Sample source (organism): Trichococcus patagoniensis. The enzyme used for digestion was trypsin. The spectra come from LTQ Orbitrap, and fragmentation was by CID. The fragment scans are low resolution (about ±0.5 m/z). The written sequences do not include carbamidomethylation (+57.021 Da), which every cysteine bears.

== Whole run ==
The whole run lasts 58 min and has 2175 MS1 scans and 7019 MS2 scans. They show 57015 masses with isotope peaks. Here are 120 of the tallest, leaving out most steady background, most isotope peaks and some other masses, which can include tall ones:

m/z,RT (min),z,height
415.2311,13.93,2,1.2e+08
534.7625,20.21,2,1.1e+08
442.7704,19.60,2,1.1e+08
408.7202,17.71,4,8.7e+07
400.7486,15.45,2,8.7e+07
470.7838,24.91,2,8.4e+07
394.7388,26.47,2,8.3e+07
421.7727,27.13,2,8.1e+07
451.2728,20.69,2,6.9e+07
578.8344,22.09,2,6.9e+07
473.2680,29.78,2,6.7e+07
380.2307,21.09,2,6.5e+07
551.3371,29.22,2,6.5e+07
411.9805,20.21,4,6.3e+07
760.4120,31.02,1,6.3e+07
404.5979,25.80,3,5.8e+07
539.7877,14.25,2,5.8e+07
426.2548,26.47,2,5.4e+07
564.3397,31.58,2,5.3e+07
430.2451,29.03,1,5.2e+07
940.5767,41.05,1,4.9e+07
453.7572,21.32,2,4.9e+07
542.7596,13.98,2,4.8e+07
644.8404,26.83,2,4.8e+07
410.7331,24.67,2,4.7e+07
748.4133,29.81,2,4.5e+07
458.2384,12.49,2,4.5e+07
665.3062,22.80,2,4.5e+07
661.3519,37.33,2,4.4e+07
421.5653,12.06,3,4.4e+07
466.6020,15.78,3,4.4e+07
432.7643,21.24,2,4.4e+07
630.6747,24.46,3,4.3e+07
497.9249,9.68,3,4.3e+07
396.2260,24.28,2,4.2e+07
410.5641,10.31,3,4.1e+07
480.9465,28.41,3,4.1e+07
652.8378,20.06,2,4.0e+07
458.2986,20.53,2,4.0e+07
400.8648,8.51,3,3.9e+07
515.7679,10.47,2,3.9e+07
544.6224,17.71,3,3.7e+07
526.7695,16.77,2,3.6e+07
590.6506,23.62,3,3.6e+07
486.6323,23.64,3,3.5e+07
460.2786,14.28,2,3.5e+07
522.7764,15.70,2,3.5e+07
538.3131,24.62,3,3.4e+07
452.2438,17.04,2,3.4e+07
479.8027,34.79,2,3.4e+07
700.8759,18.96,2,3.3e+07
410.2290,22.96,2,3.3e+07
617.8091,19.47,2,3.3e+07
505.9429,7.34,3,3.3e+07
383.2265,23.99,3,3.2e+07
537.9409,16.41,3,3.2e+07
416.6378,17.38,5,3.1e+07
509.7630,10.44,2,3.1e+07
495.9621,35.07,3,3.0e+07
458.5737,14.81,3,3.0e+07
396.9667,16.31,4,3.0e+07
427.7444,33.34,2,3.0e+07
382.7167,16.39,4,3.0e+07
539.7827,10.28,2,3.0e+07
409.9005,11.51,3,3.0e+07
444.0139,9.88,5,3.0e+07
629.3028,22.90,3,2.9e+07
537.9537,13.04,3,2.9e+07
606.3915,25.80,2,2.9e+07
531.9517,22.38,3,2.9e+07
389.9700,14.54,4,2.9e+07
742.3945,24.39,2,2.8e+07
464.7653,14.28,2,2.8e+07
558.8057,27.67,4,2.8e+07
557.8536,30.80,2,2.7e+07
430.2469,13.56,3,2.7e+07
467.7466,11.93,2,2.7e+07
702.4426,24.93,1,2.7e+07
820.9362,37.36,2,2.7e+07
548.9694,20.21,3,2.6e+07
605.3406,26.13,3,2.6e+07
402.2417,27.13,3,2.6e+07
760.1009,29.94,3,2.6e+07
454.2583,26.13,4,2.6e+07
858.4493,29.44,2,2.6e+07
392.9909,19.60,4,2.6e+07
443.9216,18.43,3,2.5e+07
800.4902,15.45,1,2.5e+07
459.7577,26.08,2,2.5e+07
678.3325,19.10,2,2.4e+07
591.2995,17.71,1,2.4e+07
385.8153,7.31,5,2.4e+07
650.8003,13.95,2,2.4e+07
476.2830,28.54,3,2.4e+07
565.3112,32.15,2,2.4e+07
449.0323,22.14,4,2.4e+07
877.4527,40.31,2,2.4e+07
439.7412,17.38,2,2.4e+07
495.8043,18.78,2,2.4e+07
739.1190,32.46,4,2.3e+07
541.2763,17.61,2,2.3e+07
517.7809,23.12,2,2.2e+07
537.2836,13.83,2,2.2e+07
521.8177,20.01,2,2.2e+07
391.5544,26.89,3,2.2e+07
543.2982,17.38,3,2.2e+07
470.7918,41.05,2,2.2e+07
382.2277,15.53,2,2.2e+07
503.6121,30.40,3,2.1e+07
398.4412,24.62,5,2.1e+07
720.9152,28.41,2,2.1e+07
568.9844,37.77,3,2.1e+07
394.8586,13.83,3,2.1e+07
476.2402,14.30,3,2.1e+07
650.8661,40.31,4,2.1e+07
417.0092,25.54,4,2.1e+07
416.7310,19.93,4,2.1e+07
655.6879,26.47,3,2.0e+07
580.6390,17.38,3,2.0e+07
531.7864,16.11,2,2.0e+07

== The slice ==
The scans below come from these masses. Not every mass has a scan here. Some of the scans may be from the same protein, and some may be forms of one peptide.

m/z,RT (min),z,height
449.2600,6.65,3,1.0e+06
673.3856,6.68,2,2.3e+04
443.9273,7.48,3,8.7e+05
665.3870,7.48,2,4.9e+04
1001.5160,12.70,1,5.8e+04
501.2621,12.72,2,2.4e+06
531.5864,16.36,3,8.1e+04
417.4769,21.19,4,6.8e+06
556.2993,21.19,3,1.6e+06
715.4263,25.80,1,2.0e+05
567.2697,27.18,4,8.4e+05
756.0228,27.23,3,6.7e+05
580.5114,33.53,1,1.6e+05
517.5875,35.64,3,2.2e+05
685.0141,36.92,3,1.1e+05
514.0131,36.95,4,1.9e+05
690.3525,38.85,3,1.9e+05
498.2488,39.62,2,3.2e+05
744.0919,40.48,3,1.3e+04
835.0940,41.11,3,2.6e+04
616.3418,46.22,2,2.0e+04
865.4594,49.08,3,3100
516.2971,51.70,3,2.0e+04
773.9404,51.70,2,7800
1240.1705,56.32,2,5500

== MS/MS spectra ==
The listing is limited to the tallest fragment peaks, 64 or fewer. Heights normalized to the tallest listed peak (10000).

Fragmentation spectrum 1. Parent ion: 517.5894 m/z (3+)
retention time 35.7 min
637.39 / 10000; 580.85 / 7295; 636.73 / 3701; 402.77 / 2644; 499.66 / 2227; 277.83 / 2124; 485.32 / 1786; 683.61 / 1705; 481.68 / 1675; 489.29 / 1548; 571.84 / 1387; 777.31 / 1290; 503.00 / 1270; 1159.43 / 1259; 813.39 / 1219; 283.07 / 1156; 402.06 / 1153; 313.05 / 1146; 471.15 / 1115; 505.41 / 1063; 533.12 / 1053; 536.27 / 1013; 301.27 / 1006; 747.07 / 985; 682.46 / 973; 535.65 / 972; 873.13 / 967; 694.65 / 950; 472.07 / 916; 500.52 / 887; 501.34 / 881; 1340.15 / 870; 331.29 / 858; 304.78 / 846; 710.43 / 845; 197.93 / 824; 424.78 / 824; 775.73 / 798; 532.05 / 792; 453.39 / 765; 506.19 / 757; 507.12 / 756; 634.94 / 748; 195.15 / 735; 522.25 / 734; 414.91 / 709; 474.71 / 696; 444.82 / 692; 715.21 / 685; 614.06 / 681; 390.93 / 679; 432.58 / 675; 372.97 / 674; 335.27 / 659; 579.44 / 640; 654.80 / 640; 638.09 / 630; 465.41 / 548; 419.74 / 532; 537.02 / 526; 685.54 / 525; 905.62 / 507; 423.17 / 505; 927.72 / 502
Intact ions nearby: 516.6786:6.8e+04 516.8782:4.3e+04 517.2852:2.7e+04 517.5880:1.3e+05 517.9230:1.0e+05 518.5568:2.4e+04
Identified fragments: y5++ or b5++ 313.05; y3 453.39; b4-NH3 471.15; y10-H2O++ 571.84; y10++ 580.85; y11++ 637.39; y12-H2O++ 685.54; y12++ 694.65; y7 813.39
Proposed sequence: YNIPHISTGDMFR
Chance of being right: 0.99

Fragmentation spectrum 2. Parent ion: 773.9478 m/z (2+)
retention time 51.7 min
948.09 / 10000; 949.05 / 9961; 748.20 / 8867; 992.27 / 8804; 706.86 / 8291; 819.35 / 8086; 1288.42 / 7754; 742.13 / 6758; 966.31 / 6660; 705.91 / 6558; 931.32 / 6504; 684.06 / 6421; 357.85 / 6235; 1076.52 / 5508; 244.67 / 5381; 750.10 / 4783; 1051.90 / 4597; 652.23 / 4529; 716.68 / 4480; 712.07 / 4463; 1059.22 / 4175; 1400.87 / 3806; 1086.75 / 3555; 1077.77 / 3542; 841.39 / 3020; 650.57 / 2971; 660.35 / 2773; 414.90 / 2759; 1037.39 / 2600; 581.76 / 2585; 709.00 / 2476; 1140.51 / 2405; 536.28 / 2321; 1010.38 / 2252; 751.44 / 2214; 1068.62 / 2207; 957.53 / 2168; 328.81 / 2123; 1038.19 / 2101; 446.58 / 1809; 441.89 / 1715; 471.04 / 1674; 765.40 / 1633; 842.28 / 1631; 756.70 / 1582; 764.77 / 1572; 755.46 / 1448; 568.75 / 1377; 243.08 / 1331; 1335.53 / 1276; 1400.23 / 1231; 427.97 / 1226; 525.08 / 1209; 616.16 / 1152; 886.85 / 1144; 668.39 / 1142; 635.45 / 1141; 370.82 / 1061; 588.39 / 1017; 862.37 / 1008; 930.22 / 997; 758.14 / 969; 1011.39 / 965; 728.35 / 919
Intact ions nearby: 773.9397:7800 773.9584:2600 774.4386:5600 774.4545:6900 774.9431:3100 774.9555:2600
Identified fragments: y2-NH3 243.08; b3 357.85; b4 471.04; y4 536.28; y11++ 652.23; y12++ 716.68; b6 728.35; prec-H2O++ 764.77; y7 819.35; b7 841.39; b7 iso1 842.28; y9 1076.52; b10-H2O 1140.51; b12 1400.87
Proposed sequence: DELLKELGIFELK
Chance of being right: 0.99

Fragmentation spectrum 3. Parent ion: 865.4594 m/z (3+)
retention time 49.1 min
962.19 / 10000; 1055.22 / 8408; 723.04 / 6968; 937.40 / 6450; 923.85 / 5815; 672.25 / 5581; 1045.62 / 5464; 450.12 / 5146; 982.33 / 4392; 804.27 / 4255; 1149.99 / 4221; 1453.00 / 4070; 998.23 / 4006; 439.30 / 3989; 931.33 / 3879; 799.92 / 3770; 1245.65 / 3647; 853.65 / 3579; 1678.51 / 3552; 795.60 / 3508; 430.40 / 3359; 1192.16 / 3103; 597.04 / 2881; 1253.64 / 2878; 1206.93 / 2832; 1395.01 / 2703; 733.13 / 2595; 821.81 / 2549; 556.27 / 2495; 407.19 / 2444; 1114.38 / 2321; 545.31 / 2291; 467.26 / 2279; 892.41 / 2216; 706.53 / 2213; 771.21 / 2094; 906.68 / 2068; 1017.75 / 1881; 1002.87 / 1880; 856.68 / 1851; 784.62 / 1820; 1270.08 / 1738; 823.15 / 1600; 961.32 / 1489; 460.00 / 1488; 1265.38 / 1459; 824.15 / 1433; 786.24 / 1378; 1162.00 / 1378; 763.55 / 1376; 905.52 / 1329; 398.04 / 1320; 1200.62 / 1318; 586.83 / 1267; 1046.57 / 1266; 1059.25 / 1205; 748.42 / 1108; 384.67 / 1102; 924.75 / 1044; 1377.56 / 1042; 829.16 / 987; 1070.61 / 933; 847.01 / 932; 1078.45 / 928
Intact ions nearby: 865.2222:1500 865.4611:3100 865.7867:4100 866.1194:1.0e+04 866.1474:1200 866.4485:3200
Identified fragments: none made
Proposed sequence: unidentified

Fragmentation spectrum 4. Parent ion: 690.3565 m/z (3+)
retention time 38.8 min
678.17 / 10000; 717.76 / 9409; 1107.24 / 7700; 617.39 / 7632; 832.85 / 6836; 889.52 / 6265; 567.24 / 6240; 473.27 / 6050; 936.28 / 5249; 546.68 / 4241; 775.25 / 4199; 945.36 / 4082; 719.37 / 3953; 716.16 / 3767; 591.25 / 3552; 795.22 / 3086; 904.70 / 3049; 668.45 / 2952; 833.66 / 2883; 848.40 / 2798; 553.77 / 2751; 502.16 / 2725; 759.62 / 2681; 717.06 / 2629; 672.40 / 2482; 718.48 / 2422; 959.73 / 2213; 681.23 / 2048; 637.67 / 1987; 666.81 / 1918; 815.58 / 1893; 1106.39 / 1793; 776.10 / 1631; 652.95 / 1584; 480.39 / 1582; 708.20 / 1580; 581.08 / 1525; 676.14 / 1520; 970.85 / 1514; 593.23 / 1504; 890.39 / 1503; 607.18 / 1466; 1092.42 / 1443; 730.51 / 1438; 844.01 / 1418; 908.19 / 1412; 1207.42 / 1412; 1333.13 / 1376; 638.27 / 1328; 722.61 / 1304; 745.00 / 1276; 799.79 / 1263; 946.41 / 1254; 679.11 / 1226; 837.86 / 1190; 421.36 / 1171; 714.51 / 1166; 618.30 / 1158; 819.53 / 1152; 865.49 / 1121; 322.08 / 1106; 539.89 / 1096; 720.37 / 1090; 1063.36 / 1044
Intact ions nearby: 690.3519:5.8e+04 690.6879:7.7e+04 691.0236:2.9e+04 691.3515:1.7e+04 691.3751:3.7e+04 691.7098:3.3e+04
Identified fragments: y2 322.08; y3 421.36; y8++ 473.27; b8-H2O++ 480.39; b4-H2O 502.16; y9++ 546.68; b9-H2O++ 553.77; y5 591.25; a5 607.18; b11-H2O++ 666.81; y11++ 668.45; b11++ 676.14; b6-H2O 716.16; y12++ 717.76; y6 719.37; y6 iso1 720.37; y13++ 775.25; y14++ 832.85; y7 848.40; b15-H2O++ 865.49; y15++ 889.52; y8 945.36; y8 iso1 946.41; y16++ 970.85; y9 1092.42; y10 1207.42
Proposed sequence: QYIDDVKDFPEQGIVFR
Chance of being right: 0.99

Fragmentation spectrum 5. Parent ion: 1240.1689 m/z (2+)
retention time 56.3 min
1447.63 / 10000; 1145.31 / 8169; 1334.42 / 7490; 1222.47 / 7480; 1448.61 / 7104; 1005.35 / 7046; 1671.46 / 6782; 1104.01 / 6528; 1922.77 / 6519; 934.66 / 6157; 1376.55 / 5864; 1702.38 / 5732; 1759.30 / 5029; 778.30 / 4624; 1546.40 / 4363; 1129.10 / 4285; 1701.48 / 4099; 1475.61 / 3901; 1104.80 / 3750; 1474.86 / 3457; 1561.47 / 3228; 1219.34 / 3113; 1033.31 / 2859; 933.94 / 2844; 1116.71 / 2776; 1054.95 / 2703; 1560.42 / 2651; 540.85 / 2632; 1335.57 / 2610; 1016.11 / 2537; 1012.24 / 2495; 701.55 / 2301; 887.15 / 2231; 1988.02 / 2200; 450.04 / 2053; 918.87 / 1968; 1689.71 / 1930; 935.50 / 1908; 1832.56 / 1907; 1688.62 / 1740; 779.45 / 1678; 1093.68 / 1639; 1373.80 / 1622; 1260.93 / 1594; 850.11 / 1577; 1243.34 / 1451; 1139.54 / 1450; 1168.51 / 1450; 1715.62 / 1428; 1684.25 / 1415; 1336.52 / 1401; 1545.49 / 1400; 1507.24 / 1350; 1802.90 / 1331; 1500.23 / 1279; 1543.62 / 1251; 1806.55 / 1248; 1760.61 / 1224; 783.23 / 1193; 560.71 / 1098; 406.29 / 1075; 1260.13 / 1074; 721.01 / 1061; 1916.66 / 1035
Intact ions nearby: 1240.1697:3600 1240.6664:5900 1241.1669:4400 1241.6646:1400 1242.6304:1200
Identified fragments: y4 406.29; y8 778.30; y8 iso1 779.45; y10 934.66; y10 iso1 935.50; y11 1005.35; b22++ 1116.71; y22++ 1139.54; b10 1145.31; y13 1219.34; b11-NH3 1243.34; y14 1334.42; y14 iso1 1335.57; y15 1447.63; y15 iso1 1448.61; y16-NH3 1543.62; b14 1545.49; y17 1688.62; y17 iso1 1689.71; b16 1701.48; b17 1802.90; y19 1922.77
Proposed sequence: SNKNIYAQLIDDVAGVTLASASTK
Chance of being right: 0.99

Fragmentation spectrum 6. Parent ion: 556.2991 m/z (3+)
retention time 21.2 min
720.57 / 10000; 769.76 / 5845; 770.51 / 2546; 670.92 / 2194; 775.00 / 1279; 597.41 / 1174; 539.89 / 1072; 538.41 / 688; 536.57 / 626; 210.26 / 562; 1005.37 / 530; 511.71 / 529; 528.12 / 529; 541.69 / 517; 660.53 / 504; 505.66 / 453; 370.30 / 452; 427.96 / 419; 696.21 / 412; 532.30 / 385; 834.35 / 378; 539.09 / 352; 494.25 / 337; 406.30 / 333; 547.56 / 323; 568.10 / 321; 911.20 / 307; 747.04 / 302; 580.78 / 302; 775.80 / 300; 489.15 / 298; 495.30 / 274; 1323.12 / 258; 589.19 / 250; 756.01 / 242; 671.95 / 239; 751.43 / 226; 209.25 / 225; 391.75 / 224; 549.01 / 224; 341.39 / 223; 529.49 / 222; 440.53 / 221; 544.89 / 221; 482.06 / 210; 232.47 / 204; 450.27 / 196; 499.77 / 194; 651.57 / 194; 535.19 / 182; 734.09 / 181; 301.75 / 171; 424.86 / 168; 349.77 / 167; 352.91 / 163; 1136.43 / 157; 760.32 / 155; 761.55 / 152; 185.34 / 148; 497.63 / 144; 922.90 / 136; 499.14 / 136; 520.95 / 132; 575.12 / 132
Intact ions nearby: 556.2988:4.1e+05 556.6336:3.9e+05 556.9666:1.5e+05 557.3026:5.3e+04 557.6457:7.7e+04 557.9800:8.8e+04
Identified fragments: b2-H2O 210.26; b9++ 511.71; y4 532.30; y9++ 539.89; b5 589.19; y10++ 597.41; y11++ 670.92; y12++ 720.57; b13++ 747.04; y13++ 769.76
Proposed sequence: KVVFDRGGYLYHGR
Chance of being right: 0.99

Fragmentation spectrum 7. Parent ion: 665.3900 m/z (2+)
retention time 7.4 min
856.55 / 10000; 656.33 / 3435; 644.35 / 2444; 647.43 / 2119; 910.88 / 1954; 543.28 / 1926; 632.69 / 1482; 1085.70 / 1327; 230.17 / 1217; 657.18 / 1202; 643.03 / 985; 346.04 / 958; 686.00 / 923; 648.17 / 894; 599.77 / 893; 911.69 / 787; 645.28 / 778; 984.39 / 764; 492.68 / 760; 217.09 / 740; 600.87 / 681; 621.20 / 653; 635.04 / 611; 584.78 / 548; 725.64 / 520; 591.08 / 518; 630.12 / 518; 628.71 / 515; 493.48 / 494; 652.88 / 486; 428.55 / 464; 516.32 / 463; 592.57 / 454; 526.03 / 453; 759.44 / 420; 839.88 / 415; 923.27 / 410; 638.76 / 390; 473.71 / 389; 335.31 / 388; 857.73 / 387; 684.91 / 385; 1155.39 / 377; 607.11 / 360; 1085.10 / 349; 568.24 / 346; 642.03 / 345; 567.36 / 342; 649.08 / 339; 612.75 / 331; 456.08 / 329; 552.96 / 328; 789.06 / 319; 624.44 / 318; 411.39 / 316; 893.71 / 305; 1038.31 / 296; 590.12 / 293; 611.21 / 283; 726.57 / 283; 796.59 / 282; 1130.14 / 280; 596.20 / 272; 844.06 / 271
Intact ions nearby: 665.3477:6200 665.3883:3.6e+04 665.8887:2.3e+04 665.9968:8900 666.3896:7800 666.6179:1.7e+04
Identified fragments: a2 217.09; b3 346.04; b4-H2O 456.08; y4 516.32; y9++ or a5 543.28; y10++ 599.77; y5 644.35; y5 iso1 645.28; prec-H2O++ 656.33; b6 686.00; y6 759.44; y7 856.55; y7 iso1 857.73; y8 984.39; y9 1085.70
Proposed sequence: MITKPDKNKVR
Chance of being right: 0.99

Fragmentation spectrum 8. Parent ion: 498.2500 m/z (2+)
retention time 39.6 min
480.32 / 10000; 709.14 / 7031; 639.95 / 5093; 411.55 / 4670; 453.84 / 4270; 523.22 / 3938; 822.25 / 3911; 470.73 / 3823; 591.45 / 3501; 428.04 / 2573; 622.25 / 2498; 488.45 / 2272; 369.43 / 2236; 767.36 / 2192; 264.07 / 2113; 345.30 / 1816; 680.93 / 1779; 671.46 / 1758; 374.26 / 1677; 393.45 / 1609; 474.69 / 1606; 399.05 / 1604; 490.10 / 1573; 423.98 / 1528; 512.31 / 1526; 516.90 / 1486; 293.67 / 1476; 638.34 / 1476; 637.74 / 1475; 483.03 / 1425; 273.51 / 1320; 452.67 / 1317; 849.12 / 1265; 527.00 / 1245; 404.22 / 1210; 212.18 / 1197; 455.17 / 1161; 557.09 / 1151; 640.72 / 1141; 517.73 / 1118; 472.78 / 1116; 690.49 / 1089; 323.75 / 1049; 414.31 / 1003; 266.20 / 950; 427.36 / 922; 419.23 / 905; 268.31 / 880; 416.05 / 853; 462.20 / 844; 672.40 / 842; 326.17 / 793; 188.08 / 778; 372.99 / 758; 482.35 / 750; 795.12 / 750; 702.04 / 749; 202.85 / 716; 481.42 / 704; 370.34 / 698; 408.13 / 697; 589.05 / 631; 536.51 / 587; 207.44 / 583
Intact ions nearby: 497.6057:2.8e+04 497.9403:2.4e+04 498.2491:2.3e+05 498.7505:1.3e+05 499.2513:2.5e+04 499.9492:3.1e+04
Identified fragments: b3 374.26; y7++ 411.55; b4-H2O 455.17; y4 523.22; y5 622.25; b6 702.04; y6 709.14; y7 822.25
Proposed sequence: (+42.01)-MISVNDFK
Chance of being right: 0.98

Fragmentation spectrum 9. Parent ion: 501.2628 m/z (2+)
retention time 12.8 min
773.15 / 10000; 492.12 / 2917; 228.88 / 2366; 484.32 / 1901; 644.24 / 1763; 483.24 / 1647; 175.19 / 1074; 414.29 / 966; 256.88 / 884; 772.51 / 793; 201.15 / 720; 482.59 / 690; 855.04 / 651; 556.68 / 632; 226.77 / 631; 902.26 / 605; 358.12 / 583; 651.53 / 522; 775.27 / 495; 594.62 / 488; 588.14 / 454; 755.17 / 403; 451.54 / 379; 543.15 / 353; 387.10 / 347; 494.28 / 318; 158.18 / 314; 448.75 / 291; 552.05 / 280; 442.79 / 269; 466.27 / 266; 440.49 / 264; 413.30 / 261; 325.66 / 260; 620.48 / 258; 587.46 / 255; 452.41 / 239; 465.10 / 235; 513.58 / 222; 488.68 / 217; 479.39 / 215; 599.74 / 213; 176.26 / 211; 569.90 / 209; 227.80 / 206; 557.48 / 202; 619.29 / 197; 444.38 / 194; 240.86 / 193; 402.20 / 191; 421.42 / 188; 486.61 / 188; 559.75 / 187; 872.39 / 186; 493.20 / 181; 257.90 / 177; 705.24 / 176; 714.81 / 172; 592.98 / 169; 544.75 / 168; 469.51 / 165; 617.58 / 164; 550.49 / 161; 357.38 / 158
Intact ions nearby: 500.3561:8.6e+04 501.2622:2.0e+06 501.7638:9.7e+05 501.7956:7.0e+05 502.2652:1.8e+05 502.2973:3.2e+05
Identified fragments: b2 228.88; b3 358.12; y7++ 387.10; y4 414.29; prec-H2O++ 492.12; y5 543.15; b5 588.14; y6 644.24; y7-H2O 755.17; y7 773.15; y8 902.26
Proposed sequence: VEETEPGIK
Chance of being right: 0.99

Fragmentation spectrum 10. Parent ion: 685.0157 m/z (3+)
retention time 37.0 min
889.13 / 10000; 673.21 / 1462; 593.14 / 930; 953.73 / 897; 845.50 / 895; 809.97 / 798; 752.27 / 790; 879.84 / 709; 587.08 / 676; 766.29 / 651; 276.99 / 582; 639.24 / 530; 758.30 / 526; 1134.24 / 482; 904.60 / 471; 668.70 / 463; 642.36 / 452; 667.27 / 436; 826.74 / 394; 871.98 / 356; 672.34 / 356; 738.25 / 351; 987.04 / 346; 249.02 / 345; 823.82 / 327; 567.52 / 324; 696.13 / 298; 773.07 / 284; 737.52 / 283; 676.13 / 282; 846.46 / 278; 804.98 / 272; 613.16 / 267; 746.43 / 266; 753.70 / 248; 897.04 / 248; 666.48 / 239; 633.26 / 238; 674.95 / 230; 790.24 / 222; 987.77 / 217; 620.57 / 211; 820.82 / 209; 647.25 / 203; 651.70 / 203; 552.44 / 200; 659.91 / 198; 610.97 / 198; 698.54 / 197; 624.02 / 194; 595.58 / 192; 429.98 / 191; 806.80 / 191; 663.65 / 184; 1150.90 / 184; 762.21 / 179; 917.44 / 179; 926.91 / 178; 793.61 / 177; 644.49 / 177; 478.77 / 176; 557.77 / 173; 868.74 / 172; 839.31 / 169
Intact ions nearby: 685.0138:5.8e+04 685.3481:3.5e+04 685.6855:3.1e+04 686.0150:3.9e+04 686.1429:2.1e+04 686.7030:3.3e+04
Identified fragments: a2 249.02; b2 276.99; y17+++ 593.14; y6 639.24; y15++ 809.97; y16++ 845.50; y17++ 889.13; y18++ or b18++ 953.73
Proposed sequence: FESADLHAIETSLSGGKYK
Chance of being right: 0.99

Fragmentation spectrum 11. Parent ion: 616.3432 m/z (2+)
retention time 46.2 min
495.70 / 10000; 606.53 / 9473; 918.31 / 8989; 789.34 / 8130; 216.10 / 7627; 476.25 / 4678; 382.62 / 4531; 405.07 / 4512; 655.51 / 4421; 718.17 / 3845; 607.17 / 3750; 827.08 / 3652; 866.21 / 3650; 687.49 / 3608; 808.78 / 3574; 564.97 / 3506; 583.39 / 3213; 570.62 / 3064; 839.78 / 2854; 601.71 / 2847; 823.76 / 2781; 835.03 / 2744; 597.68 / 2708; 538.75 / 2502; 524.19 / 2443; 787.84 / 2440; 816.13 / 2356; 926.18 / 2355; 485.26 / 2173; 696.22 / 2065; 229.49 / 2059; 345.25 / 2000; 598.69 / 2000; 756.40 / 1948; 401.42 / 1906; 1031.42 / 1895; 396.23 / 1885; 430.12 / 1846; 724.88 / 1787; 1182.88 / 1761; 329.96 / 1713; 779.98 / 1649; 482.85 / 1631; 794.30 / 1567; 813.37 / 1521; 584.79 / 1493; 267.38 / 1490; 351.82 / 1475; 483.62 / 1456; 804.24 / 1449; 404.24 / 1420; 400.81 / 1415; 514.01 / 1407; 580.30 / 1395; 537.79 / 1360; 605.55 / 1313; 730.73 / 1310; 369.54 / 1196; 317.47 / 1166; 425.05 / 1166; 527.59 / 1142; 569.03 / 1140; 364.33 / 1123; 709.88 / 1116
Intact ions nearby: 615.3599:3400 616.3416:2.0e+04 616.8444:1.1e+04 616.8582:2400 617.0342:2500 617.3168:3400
Identified fragments: y3 405.07; b4-H2O 425.05; y4 476.25; b5 514.01; prec-H2O++ 607.17; y6 718.17; b7 756.40; y7 789.34; b8 827.08; y8 918.31; y9 1031.42
Proposed sequence: LSIEALEAVMR
Chance of being right: 0.99

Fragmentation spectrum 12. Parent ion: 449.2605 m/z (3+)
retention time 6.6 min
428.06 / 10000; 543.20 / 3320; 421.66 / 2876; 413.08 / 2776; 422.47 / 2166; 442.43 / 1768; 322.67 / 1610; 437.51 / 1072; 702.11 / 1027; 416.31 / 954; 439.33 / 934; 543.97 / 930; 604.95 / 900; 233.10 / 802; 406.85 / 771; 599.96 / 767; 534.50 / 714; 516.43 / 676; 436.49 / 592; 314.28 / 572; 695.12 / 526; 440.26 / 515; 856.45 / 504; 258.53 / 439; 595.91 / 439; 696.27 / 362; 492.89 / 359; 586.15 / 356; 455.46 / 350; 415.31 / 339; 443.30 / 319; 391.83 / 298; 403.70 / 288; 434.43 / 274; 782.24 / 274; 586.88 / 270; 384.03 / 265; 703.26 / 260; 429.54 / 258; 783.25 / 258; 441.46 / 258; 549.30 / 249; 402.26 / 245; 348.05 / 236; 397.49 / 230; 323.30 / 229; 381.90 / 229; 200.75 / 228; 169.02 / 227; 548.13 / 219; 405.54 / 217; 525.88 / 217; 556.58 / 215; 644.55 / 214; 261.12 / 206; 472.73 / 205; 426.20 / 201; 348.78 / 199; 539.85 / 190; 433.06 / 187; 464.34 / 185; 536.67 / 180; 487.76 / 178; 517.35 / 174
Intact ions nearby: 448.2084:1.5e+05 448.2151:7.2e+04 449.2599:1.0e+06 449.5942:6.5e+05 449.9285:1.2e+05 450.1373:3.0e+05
Compared with scan 7, this peptide measures about 15.99 Da heavier. Shared peaks include scan 7's y4, y7 and y10++. Moved by the same mass: scan 7's b6 to 702.11.
Identified fragments: a2 233.10; b2 261.12; y5++ 322.67; y3 402.26; b8++ 472.73; y8++ 492.89; y4 516.43; y4 iso1 517.35; y9++ 543.20; y10++ 599.96; b6 702.11; b6 iso1 703.26; y7 856.45
Proposed sequence: M(+15.99)ITKPDKNKVR
Chance of being right: 0.99

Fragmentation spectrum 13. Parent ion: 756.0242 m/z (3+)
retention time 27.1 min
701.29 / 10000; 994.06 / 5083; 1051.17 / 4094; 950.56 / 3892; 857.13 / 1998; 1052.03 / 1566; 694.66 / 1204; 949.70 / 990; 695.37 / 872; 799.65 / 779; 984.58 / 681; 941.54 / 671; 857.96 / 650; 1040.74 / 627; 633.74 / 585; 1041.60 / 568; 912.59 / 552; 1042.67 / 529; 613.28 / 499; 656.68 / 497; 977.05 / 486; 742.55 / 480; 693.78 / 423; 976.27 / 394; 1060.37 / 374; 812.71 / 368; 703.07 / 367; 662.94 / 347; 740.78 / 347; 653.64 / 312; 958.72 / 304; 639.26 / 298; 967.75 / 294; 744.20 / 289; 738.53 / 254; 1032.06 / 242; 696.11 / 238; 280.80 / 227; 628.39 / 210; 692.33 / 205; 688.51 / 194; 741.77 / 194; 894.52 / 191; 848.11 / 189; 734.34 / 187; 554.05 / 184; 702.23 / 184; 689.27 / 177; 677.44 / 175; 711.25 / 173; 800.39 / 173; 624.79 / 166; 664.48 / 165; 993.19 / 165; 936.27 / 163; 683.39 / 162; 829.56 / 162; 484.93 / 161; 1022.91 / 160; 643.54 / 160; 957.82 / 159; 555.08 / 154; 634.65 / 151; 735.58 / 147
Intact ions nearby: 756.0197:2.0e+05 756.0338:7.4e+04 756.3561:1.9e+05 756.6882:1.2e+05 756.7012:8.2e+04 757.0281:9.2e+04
Identified fragments: b18-H2O+++ or b18-NH3+++ 695.37; b18+++ 701.29; b14++ 799.65; b15++ 857.13; b16++ 949.70; y17++ 1040.74; b18++ 1051.17
Proposed sequence: SVKEAKPVEKQEEDDWSDF
Chance of being right: 0.99

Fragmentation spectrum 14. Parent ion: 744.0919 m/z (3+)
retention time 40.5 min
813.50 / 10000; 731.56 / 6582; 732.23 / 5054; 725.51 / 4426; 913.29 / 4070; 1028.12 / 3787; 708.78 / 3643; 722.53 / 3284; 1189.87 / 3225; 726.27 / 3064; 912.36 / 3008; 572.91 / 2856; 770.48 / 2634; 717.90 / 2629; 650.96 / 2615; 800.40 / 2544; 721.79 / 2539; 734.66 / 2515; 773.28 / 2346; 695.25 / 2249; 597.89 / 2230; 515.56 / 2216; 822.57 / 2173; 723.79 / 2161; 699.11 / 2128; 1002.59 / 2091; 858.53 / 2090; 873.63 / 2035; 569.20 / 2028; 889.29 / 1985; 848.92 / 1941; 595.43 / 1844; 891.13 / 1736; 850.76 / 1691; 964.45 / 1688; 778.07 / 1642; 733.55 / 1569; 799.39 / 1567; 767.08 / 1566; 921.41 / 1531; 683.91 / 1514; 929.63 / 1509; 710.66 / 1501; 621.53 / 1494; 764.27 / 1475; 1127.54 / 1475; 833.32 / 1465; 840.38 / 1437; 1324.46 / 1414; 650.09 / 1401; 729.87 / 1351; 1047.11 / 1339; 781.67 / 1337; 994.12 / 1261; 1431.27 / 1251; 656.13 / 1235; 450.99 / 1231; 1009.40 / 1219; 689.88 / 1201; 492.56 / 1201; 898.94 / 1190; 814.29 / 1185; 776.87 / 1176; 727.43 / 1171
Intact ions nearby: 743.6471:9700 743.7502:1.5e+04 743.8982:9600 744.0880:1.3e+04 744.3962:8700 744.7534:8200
Identified fragments: y7++ 450.99; y4 515.56; y10++ 595.43; y12++ 708.78; y6-H2O 781.67; b7 813.50; b17++ 964.45; b18++ 1028.12; b10 1127.54; y10 1189.87
Proposed sequence: RLSVIDEVQSTTTHFVLKR picked at isotope +1
Chance of being right: 0.99

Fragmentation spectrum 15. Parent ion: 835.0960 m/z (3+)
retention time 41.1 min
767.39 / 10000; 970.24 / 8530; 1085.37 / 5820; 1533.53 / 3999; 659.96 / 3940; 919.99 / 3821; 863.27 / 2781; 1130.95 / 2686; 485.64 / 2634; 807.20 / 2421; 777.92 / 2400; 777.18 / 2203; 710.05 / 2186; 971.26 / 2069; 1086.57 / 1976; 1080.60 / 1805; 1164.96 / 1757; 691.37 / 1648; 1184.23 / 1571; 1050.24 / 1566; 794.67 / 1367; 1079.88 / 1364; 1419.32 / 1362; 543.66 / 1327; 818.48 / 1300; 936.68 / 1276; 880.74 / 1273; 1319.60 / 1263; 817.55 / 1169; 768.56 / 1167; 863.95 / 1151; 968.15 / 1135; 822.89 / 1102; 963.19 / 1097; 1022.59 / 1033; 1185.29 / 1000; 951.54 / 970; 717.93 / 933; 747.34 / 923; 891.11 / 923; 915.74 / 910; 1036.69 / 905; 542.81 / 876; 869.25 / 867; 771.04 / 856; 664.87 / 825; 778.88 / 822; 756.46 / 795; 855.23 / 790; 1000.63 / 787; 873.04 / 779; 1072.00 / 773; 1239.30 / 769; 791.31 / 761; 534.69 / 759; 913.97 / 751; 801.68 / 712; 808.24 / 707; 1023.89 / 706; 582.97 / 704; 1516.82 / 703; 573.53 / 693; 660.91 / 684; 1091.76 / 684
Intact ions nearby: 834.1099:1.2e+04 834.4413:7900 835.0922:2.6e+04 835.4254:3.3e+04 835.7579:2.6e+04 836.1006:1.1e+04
Identified fragments: y9++ 485.64; b12++ 659.96; b6 664.87; b13++ 710.05; b14++ 767.39; y21+++ 777.18; y8-H2O 855.23; y16++ or a8 863.27; b16++ 880.74; b8 891.11; y17++ 919.99; y9 970.24; y9 iso1 971.26; b19++ 1023.89; b20++ 1079.88; y10 1085.37; y10 iso1 1086.57; y20++ 1091.76; b21++ 1130.95; y21++ 1164.96; y11 1184.23; y11 iso1 1185.29; b12 1319.60; b14 1533.53
Proposed sequence: SSFDDILLNSKVVDPEGNDITPK
Chance of being right: 0.99

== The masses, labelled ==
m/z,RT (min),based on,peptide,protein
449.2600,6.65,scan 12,M(+15.99)ITKPDKNKVR,rplR
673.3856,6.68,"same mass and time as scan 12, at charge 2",M(+15.99)ITKPDKNKVR,rplR
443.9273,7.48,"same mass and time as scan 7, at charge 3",MITKPDKNKVR,rplR
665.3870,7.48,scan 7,MITKPDKNKVR,rplR
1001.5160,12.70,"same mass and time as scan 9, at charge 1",VEETEPGIK,efp
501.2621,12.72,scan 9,VEETEPGIK,efp
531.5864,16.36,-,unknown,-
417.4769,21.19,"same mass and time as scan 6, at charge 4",KVVFDRGGYLYHGR,rplR
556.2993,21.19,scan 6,KVVFDRGGYLYHGR,rplR
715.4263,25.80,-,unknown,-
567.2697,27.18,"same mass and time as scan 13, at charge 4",SVKEAKPVEKQEEDDWSDF,Phage shock protein C (PspC) family protein (A0A2T5IMG1)
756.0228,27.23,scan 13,SVKEAKPVEKQEEDDWSDF,Phage shock protein C (PspC) family protein (A0A2T5IMG1)
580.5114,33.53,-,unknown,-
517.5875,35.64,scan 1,YNIPHISTGDMFR,adk
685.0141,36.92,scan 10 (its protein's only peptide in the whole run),FESADLHAIETSLSGGKYK,Uncharacterized protein (A0A2T5ILN5) (rests on one peptide)
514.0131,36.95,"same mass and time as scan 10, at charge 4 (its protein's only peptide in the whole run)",FESADLHAIETSLSGGKYK,Uncharacterized protein (A0A2T5ILN5) (rests on one peptide)
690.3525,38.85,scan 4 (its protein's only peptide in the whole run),QYIDDVKDFPEQGIVFR,apt (rests on one peptide)
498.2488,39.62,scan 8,(+42.01)-MISVNDFK,efp
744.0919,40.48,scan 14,RLSVIDEVQSTTTHFVLKR picked at isotope +1,AsnC family transcriptional regulator (A0A2T5IPG7)
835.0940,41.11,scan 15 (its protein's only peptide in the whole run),SSFDDILLNSKVVDPEGNDITPK,UPF0291 protein C8U37_12911 (A0A2T5I954) (rests on one peptide)
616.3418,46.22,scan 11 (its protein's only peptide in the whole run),LSIEALEAVMR,prmA (rests on one peptide)
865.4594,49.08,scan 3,unknown,-
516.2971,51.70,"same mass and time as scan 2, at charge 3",DELLKELGIFELK,Putative hemin import ATP-binding protein HrtA (A0A2T5ILH9)
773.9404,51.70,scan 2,DELLKELGIFELK,Putative hemin import ATP-binding protein HrtA (A0A2T5ILH9)
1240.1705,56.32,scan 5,SNKNIYAQLIDDVAGVTLASASTK,rplR

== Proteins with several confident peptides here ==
- Scans 5, 6, 7 and 12: 3 peptides of Large ribosomal subunit protein uL18 (rplR, A0A2T5IP88). These scans cover residues 1-11, 36-59 and 90-103 of its 118 residues.
- Scans 8 and 9: 2 peptides of Elongation factor P (efp, A0A2T5IKH2). These scans cover residues 1-8 and 133-141 of its 185 residues.